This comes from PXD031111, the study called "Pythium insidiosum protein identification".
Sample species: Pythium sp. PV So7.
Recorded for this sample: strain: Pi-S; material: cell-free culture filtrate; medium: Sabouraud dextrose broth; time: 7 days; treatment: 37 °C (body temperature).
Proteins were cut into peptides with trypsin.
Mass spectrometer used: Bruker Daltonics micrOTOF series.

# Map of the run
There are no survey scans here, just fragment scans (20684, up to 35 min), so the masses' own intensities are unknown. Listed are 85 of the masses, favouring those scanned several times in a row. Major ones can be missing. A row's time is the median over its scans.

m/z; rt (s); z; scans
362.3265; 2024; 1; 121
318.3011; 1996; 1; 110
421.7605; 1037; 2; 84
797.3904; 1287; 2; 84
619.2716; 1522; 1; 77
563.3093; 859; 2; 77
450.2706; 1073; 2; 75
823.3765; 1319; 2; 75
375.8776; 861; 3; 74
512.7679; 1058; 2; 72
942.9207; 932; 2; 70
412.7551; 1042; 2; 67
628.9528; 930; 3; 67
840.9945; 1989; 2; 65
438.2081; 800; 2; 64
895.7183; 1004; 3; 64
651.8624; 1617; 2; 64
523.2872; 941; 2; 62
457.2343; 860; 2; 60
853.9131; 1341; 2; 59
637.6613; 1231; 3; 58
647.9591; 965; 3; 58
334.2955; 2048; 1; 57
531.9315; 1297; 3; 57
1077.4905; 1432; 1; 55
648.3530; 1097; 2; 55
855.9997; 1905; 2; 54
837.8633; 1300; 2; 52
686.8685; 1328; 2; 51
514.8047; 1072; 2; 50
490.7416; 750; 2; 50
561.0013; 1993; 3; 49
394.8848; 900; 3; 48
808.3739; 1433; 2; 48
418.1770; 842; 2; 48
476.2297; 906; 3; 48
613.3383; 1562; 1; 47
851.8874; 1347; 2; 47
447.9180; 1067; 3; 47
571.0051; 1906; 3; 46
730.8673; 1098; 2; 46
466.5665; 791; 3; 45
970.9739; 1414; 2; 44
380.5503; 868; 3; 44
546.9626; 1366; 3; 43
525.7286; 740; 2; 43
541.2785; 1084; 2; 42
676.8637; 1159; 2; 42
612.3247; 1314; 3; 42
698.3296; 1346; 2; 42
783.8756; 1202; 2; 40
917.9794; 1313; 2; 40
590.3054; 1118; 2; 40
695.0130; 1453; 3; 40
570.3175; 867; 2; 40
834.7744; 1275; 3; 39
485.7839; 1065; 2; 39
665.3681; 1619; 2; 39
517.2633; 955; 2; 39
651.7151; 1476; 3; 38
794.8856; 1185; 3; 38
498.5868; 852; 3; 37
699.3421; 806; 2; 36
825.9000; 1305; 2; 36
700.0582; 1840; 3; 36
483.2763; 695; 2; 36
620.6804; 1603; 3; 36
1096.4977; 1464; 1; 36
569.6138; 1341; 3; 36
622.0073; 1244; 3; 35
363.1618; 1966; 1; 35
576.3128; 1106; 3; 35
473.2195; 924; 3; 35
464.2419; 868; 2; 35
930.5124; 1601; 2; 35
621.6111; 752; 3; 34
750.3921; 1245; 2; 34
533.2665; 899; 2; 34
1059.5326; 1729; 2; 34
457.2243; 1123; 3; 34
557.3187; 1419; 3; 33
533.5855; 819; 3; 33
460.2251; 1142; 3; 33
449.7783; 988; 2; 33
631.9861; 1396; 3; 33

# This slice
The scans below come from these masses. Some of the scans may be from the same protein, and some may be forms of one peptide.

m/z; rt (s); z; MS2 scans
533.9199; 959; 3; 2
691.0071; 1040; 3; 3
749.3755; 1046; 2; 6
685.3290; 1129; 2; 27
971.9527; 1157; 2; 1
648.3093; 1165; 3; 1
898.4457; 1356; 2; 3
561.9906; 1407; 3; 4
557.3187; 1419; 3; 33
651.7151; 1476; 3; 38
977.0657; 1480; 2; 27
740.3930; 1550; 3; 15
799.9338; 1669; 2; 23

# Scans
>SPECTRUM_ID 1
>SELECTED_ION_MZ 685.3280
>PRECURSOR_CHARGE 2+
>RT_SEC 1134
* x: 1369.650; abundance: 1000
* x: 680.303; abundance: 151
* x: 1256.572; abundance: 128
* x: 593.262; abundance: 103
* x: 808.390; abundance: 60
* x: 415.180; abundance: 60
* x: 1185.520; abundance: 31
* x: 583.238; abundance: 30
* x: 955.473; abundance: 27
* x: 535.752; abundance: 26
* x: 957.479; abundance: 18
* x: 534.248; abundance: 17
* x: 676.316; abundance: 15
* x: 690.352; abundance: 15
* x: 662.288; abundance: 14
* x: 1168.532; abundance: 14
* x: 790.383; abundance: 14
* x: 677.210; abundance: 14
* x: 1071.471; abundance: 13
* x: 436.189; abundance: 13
Best match: unknown

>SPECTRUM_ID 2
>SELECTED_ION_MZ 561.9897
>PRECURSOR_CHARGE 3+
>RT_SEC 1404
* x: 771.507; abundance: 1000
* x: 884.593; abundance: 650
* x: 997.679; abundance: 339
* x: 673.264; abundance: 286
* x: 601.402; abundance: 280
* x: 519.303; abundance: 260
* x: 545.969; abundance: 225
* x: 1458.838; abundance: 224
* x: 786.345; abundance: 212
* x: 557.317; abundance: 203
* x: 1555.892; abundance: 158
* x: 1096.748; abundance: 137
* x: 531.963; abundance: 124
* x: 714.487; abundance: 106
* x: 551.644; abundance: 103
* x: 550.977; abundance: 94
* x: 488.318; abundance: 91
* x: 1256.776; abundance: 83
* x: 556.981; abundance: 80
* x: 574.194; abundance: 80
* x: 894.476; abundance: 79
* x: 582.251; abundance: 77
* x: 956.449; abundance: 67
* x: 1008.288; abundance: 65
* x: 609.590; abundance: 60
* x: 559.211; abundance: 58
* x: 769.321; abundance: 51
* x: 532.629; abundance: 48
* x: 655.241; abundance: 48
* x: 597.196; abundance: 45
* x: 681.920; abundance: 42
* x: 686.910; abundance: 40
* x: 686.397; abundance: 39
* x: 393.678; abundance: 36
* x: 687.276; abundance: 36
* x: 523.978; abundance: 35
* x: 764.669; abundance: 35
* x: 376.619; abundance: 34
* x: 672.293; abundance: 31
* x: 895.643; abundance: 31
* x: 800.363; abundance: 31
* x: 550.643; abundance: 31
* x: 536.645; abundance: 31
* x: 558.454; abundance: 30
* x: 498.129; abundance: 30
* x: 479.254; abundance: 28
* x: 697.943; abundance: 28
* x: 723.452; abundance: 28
Best match: no reliable match

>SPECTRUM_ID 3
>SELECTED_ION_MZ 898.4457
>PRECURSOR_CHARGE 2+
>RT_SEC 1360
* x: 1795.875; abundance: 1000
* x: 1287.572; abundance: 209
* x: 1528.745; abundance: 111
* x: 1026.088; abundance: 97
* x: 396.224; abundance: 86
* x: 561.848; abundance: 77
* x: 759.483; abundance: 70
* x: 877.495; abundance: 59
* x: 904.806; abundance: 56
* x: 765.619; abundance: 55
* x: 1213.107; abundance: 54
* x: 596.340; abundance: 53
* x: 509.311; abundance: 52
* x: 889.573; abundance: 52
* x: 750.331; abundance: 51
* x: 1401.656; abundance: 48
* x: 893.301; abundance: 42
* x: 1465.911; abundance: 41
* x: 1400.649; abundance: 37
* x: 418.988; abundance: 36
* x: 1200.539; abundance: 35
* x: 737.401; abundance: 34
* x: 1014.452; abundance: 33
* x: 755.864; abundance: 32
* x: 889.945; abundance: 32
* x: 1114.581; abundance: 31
Best match: GPIQLSWNYNYNAAGK
Confidence: 90%
Not ruled out: none close
From: Glycoside hydrolase family 19 catalytic domain-containing protein (P43SY_000292, A0AAD5LGI3, Pythium insidiosum)
Peak labels: 1014.452: y9, 1200.539: y10, 1287.572: y11, 1400.649: y12, 1528.745: y13, 396.224: b4, 509.311: b5, 596.340: b6, 755.864: y13-H2O^2+, 889.945: parent-NH3^2+, 1795.875: parent, 1401.656: y12 isotope

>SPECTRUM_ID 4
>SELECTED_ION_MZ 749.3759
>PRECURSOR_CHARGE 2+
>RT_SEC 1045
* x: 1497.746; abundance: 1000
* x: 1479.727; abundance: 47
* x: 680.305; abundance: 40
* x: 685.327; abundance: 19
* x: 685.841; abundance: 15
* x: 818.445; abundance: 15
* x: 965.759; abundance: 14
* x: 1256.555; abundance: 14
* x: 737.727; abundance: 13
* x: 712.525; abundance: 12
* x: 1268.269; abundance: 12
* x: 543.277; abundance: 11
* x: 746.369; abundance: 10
Best match: unassigned

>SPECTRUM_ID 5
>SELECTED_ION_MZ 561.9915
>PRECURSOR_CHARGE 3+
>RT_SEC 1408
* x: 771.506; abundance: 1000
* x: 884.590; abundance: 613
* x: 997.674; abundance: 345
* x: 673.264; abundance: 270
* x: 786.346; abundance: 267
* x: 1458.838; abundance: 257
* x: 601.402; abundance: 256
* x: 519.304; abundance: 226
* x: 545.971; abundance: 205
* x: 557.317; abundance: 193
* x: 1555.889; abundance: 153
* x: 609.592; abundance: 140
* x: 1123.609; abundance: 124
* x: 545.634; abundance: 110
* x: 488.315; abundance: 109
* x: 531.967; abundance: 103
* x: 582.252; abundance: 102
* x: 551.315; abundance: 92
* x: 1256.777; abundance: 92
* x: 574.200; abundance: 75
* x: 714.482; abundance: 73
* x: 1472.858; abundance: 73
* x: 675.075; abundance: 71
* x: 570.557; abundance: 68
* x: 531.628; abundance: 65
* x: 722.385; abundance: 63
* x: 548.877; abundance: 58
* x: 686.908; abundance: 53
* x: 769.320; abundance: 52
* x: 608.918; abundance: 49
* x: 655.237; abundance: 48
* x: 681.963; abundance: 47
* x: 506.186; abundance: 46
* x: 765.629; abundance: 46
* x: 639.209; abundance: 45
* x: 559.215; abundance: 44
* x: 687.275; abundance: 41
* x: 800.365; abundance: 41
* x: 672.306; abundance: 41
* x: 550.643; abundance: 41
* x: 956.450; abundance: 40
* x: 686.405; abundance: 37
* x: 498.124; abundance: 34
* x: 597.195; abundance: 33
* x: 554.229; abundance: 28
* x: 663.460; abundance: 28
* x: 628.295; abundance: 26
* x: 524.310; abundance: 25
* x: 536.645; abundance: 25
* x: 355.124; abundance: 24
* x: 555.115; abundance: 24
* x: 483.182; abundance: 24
Best match: none found

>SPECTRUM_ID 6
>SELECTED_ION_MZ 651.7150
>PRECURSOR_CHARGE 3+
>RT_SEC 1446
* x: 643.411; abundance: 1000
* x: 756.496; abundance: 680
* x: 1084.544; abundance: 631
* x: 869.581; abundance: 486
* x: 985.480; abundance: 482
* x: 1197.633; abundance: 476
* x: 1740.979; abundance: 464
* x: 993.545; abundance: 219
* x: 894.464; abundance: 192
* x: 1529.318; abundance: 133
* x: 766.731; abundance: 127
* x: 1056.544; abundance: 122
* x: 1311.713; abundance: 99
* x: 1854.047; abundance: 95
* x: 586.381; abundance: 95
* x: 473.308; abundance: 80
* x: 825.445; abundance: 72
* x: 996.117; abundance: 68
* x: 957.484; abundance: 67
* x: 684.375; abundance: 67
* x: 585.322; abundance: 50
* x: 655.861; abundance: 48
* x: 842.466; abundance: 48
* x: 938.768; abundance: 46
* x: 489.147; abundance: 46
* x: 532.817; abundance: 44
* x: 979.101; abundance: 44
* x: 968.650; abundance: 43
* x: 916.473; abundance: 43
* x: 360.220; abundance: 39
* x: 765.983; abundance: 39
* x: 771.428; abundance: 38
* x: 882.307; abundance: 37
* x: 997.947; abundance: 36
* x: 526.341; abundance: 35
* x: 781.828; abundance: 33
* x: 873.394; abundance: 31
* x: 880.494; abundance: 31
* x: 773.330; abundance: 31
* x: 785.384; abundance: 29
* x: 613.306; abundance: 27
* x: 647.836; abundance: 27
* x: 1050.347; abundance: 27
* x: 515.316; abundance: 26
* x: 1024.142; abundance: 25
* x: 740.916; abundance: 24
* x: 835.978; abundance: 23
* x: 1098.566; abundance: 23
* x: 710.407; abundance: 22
Best match: VLAKNPSDC[+57.0215]LLLGVLNVK
Confidence: 99%
Not ruled out: none close
From: Elicitin (P43SY_003512, A0AAD5L9D0, Pythium insidiosum)
Peak labels: 360.220: y3, 473.308: y4, 968.650: y9, 771.428: y14^2+, 1740.979: y16, 1854.047: y17, 526.341: b5, 710.407: b7, 825.445: b8, 985.480: b9, 1098.566: b10, 740.916: b14^2+, 957.484: a9

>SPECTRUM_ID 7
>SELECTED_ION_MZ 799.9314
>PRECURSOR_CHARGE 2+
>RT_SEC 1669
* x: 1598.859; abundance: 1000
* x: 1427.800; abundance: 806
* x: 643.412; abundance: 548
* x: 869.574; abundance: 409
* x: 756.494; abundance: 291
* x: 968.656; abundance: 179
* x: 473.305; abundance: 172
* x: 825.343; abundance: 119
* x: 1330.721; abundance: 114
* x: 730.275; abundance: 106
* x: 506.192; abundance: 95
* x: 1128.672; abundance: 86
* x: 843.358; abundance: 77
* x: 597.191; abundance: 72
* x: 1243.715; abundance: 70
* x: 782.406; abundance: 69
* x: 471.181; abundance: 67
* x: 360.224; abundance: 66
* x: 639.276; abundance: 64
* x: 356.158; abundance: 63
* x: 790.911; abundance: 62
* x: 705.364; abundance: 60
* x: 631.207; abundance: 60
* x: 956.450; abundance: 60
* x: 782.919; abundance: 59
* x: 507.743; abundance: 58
Relative to scan 6, this peptide measures about 354.27 Da lighter. The peaks in common include that scan's y3, y4 and y9. Shifted by that mass: that scan's b8 to 471.181 (b4 here), b9 to 631.207 (b5 here).
Best match: [+57.0215]-NPSDC[+57.0215]LLLGVLNVK
Confidence: 90%
Not ruled out: none close
From: Elicitin (P43SY_003512, A0AAD5L9D0, Pythium insidiosum)
Peak labels: 360.224: y3, 473.305: y4, 968.656: y9, 1128.672: y10, 1243.715: y11, 1330.721: y12, 1427.800: y13, 356.158: b3, 471.181: b4, 631.207: b5, 790.911: parent-H2O^2+, 1598.859: parent

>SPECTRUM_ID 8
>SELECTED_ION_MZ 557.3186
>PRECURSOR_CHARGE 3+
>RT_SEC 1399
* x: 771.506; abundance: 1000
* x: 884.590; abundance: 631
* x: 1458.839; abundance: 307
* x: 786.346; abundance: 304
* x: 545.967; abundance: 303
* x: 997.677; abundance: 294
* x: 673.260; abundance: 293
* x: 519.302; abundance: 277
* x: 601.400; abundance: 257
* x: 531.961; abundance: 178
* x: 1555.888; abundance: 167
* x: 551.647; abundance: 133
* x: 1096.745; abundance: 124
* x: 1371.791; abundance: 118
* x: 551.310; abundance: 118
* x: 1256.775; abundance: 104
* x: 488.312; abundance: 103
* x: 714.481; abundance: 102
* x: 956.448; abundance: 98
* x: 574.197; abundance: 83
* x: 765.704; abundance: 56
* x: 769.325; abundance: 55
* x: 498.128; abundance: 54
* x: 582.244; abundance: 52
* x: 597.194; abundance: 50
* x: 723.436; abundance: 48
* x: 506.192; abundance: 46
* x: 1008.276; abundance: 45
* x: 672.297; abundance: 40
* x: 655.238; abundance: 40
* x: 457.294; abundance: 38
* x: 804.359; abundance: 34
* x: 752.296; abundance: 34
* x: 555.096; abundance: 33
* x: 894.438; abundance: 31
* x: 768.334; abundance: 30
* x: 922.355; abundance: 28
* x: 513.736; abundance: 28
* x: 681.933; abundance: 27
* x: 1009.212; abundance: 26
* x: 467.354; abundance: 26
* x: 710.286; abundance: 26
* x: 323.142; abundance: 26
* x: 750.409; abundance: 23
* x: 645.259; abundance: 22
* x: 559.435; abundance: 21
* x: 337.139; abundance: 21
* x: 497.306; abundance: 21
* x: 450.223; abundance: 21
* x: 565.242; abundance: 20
Best match: NPSDC[+57.0215]LLLGVLNVKK
Confidence: 99%
Not ruled out: none close
From: Elicitin (P43SY_003512, A0AAD5L9D0, Pythium insidiosum)
Peak labels: 488.312: y4, 601.400: y5, 1096.745: y10, 1256.775: y11, 1371.791: y12, 1458.839: y13, 1555.888: y14, 519.302: y14^3+, 574.197: b5, 551.310: parent-H2O^3+, 551.647: parent-NH3^3+

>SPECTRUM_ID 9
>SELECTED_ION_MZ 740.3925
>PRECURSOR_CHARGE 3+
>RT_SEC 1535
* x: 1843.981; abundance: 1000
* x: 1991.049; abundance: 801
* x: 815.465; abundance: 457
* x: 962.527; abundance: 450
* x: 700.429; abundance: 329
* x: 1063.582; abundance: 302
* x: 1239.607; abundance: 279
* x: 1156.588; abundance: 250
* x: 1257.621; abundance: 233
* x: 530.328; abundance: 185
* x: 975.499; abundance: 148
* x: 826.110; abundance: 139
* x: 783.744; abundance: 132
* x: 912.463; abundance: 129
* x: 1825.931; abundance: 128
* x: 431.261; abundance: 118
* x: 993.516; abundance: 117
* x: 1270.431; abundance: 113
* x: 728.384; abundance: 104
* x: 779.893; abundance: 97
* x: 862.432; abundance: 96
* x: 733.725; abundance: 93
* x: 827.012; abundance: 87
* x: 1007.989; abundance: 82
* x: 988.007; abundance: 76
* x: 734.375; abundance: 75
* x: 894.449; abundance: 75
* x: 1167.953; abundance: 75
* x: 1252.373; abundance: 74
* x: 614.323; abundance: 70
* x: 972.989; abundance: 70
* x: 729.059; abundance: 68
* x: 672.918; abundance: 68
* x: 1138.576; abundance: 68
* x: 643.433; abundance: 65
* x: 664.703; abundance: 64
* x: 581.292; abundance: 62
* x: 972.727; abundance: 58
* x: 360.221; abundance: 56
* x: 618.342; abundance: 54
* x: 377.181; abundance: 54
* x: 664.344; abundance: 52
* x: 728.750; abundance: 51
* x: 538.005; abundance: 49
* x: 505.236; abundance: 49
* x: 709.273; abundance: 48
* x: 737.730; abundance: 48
Best match: EVFPQAHALYTFDGLVAAAAK
Confidence: 99%
Not ruled out: none close
From: Glycoside hydrolase family 19 catalytic domain-containing protein (P43SY_000292, A0AAD5LGI3, Pythium insidiosum)
Peak labels: 360.221: y4, 431.261: y5, 530.328: y6, 700.429: y8, 815.465: y9, 962.527: y10, 1063.582: y11, 1843.981: y18, 1991.049: y19, 993.516: b9, 1156.588: b10, 1257.621: b11, 1825.931: y18-H2O, 862.432: b8-H2O, 975.499: b9-H2O, 1138.576: b10-H2O, 1239.607: b11-H2O, 734.375: parent-H2O^3+

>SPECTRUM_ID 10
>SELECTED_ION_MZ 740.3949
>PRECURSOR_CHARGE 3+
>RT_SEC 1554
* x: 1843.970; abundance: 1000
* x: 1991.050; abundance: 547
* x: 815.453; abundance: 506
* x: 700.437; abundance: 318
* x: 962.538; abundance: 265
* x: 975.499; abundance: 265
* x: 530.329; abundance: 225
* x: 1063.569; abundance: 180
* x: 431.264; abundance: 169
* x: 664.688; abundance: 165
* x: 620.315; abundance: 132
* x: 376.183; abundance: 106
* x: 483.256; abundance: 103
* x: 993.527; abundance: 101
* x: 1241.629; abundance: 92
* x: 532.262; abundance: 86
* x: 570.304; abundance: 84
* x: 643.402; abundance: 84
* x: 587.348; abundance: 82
The same precursor as scan 9 and at about the same time. Recurring here: that scan's y5, y6, y8, y9, y10, y11, y18 and y19.
Best match: EVFPQAHALYTFDGLVAAAAK
Confidence: 99%
Not ruled out: none close
From: Glycoside hydrolase family 19 catalytic domain-containing protein (P43SY_000292, A0AAD5LGI3, Pythium insidiosum)
Peak labels: 431.264: y5, 530.329: y6, 643.402: y7, 700.437: y8, 815.453: y9, 962.538: y10, 1063.569: y11, 1843.970: y18, 1991.050: y19, 376.183: b3, 993.527: b9, 975.499: b9-H2O, 620.315: b11-H2O^2+

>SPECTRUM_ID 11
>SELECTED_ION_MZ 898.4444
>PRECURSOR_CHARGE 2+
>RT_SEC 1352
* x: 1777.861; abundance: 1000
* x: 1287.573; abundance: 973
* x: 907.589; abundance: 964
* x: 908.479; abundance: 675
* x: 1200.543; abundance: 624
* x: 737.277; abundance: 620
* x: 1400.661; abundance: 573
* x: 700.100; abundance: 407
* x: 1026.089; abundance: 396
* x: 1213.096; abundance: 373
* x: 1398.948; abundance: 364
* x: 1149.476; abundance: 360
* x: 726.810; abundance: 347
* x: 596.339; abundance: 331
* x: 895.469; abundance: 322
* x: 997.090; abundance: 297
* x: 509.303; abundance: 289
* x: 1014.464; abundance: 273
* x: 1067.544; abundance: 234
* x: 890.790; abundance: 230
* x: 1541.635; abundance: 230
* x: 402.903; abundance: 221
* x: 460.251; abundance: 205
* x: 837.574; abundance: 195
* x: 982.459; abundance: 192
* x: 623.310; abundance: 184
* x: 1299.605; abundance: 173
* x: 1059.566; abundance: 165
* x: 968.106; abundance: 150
The same precursor as scan 3 and at about the same time. Recurring here: scan 3's b5, b6, y9, y10, y11 and y12.
Best match: GPIQLSWNYNYNAAGK
Confidence: 90%
Not ruled out: none close
From: Glycoside hydrolase family 19 catalytic domain-containing protein (P43SY_000292, A0AAD5LGI3, Pythium insidiosum)
Peak labels: 460.251: y5, 623.310: y6, 1014.464: y9, 1200.543: y10, 1287.573: y11, 1400.661: y12, 509.303: b5, 596.339: b6

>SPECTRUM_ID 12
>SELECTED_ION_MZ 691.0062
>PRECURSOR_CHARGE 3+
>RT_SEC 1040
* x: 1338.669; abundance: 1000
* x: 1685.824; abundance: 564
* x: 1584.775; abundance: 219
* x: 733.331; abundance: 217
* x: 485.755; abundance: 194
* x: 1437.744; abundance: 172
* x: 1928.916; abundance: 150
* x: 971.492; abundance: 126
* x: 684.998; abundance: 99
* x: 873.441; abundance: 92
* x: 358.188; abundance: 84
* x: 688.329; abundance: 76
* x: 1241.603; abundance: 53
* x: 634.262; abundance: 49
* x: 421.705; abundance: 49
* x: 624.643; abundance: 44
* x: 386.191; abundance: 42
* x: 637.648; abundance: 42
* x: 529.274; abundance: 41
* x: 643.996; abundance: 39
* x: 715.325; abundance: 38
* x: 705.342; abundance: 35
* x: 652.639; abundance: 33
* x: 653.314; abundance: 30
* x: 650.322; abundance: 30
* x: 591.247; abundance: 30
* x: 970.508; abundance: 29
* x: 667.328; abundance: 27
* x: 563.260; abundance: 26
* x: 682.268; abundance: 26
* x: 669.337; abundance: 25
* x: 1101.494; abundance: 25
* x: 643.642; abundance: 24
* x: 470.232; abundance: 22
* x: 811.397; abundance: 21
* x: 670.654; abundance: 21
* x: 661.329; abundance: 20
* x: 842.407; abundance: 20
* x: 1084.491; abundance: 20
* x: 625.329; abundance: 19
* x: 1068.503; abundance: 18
Best match: AAGWTM[+15.9949]VPPSSPPTDEQRK
Confidence: 99%
Not ruled out: none close
From: Elicitin (P43SY_003512, A0AAD5L9D0, Pythium insidiosum)
Peak labels: 873.441: y7, 970.508: y8, 485.755: y8^2+, 529.274: y9^2+, 1241.603: y11, 1338.669: y12, 1437.744: y13, 1584.775: y14, 1685.824: y15, 624.643: y16^3+, 1928.916: y17, 643.642: y17^3+, 667.328: y18^3+, 634.262: b6, 733.331: b7, 1101.494: b11, 661.329: y12-NH3^2+, 669.337: b7-CH4SO, 715.325: b7-H2O, 705.342: a7, 684.998: parent-H2O^3+

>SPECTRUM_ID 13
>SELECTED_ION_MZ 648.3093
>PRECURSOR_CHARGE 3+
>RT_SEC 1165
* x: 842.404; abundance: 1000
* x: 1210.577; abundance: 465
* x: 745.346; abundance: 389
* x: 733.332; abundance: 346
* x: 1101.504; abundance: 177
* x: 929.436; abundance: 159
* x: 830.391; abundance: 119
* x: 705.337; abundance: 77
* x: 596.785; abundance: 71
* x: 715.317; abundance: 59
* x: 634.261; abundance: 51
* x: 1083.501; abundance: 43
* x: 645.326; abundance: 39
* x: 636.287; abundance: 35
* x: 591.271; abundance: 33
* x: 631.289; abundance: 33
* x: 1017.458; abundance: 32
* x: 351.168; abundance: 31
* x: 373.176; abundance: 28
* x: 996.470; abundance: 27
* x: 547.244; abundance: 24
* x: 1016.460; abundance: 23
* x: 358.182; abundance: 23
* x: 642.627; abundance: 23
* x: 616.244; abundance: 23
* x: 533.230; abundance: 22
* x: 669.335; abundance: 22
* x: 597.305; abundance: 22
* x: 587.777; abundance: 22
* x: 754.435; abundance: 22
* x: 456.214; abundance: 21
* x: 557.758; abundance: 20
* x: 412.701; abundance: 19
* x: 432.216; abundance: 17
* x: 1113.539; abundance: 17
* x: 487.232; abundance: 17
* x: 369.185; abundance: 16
Compared with scan 12, this peptide measures about 128.09 Da lighter. Recurring here: that scan's b6, b7 and b11. Moved by the same mass: that scan's y7 to 745.346 (y6 here), y8 to 842.404 (y7 here), y12 to 1210.577 (y11 here).
Best match: AAGWTM[+15.9949]VPPSSPPTDEQR
Confidence: 99%
Not ruled out: none close
From: Elicitin (P43SY_003512, A0AAD5L9D0, Pythium insidiosum)
Peak labels: 432.216: y3, 547.244: y4, 745.346: y6, 373.176: y6^2+, 842.404: y7, 929.436: y8, 1016.460: y9, 1113.539: y10, 1210.577: y11, 487.232: b5, 634.261: b6, 733.332: b7, 830.391: b8, 1101.504: b11, 412.701: y7-H2O^2+, 456.214: y8-H2O^2+, 596.785: y11-H2O^2+, 616.244: b6-H2O, 669.335: b7-CH4SO, 715.317: b7-H2O, 996.470: b10-H2O, 1083.501: b11-H2O, 705.337: a7, 642.627: parent-NH3^3+

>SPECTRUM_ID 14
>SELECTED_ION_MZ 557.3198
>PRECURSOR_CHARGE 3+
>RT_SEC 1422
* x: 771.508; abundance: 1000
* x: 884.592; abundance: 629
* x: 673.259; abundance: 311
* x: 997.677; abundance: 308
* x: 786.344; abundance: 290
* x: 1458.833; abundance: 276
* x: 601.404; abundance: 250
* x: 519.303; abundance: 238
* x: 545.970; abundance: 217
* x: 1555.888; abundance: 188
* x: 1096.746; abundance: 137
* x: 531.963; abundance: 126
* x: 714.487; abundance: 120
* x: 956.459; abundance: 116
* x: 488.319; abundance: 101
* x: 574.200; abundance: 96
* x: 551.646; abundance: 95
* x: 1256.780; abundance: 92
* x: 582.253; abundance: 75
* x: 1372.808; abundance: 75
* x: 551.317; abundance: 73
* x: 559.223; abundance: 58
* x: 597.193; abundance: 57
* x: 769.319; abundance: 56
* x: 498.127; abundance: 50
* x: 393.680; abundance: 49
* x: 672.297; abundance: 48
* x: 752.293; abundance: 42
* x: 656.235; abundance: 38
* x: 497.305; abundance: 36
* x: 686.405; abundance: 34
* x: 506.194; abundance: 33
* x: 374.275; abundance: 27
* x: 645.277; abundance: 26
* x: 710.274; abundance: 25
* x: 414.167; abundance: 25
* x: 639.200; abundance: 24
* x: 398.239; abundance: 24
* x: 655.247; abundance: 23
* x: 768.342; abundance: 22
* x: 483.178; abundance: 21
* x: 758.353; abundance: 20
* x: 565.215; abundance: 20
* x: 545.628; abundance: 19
Same precursor as scan 8 and at about the same time. Shared peaks include that scan's y4, y5, y10, y11, y13, y14 and y14^3+.
Best match: NPSDC[+57.0215]LLLGVLNVKK
Confidence: 99%
Not ruled out: none close
From: Elicitin (P43SY_003512, A0AAD5L9D0, Pythium insidiosum)
Peak labels: 374.275: y3, 488.319: y4, 601.404: y5, 1096.746: y10, 1256.780: y11, 686.405: y12^2+, 1458.833: y13, 1555.888: y14, 519.303: y14^3+, 551.317: parent-H2O^3+, 551.646: parent-H2O^3+ isotope

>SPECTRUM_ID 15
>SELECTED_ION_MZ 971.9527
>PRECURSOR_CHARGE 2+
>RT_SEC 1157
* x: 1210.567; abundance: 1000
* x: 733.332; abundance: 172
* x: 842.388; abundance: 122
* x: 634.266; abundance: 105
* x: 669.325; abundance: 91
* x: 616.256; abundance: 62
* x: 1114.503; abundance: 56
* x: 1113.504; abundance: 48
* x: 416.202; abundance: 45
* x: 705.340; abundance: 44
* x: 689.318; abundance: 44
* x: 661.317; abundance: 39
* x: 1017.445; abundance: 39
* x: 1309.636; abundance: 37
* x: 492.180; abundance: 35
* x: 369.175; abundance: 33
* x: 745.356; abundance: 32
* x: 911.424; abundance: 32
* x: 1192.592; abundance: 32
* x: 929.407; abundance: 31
Same neutral mass as scan 13, in a different charge state and at about the same time. The peaks in common include that scan's b6, b7, y6, y7 and y11.
Best match: AAGWTM[+15.9949]VPPSSPPTDEQR
Confidence: 85%
Not ruled out: something unlisted, 15%
From: Elicitin (P43SY_003512, A0AAD5L9D0, Pythium insidiosum)
Peak labels: 745.356: y6, 842.388: y7, 1113.504: y10, 1210.567: y11, 1309.636: y12, 634.266: b6, 733.332: b7, 911.424: y8-H2O, 616.256: b6-H2O, 705.340: a7, 369.175: int PPSS, 1114.503: y10 isotope

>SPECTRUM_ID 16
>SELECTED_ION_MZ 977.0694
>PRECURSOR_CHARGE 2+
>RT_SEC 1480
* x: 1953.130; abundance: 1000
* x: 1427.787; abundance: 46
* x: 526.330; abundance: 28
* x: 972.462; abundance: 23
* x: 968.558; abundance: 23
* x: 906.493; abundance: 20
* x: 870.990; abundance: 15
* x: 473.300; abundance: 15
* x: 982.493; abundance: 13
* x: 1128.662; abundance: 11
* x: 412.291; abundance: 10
Relative to scan 7, the neutral mass is about 354.28 Da heavier. Recurring here: that scan's y4, y10 and y13.
Best match: VLAKNPSDC[+57.0215]LLLGVLNVK
Confidence: 90%
Not ruled out: none close
From: Elicitin (P43SY_003512, A0AAD5L9D0, Pythium insidiosum)
Peak labels: 473.300: y4, 1128.662: y10, 1427.787: y13, 870.990: y16^2+, 412.291: b4, 526.330: b5, 968.558: parent-NH3^2+

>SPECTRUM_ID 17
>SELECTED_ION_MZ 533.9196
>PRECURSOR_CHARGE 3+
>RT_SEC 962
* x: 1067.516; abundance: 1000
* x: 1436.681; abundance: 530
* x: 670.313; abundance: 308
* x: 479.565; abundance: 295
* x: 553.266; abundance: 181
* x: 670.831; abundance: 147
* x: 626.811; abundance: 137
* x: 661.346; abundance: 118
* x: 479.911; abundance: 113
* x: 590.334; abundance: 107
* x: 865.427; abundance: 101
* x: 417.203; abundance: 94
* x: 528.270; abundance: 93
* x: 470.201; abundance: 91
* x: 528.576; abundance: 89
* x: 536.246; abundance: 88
Best match: YPSFANSGDATADKR
Confidence: 90%
Not ruled out: none close
From: Glycoside hydrolase family 19 catalytic domain-containing protein (P43SY_000292, A0AAD5LGI3, Pythium insidiosum)
Peak labels: 590.334: y5, 417.203: y8^2+, 553.266: y11^2+, 626.811: y12^2+, 670.313: y13^2+, 1436.681: y14, 479.565: y14^3+

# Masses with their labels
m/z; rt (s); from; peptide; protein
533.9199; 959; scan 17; YPSFANSGDATADKR; Glycoside hydrolase family 19 catalytic domain-containing protein (A0AAD5LGI3)
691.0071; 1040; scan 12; AAGWTM[+15.9949]VPPSSPPTDEQRK; Elicitin (A0AAD5L9D0)
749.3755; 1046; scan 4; unlabelled; -
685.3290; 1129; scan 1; unlabelled; -
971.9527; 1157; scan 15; AAGWTM[+15.9949]VPPSSPPTDEQR; Elicitin (A0AAD5L9D0)
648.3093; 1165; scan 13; AAGWTM[+15.9949]VPPSSPPTDEQR; Elicitin (A0AAD5L9D0)
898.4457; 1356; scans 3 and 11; GPIQLSWNYNYNAAGK; Glycoside hydrolase family 19 catalytic domain-containing protein (A0AAD5LGI3)
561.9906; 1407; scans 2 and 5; unlabelled; -
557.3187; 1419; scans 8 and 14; NPSDC[+57.0215]LLLGVLNVKK; Elicitin (A0AAD5L9D0)
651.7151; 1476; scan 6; VLAKNPSDC[+57.0215]LLLGVLNVK; Elicitin (A0AAD5L9D0)
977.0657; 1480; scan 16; VLAKNPSDC[+57.0215]LLLGVLNVK; Elicitin (A0AAD5L9D0)
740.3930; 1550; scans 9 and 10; EVFPQAHALYTFDGLVAAAAK; Glycoside hydrolase family 19 catalytic domain-containing protein (A0AAD5LGI3)
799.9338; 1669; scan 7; [+57.0215]-NPSDC[+57.0215]LLLGVLNVK; Elicitin (A0AAD5L9D0)

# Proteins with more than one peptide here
- Scans 3, 9, 10, 11 and 17: 3 peptides of Glycoside hydrolase family 19 catalytic domain-containing protein (P43SY_000292, A0AAD5LGI3, Pythium insidiosum). These scans cover residues 136-171 and 222-237 of its 334 residues.
- Scans 6, 7, 8, 12, 13, 14, 15 and 16: 5 peptides of Elicitin (P43SY_003512, A0AAD5L9D0, Pythium insidiosum). These scans cover residues 46-64 and 79-97 of its 156 residues.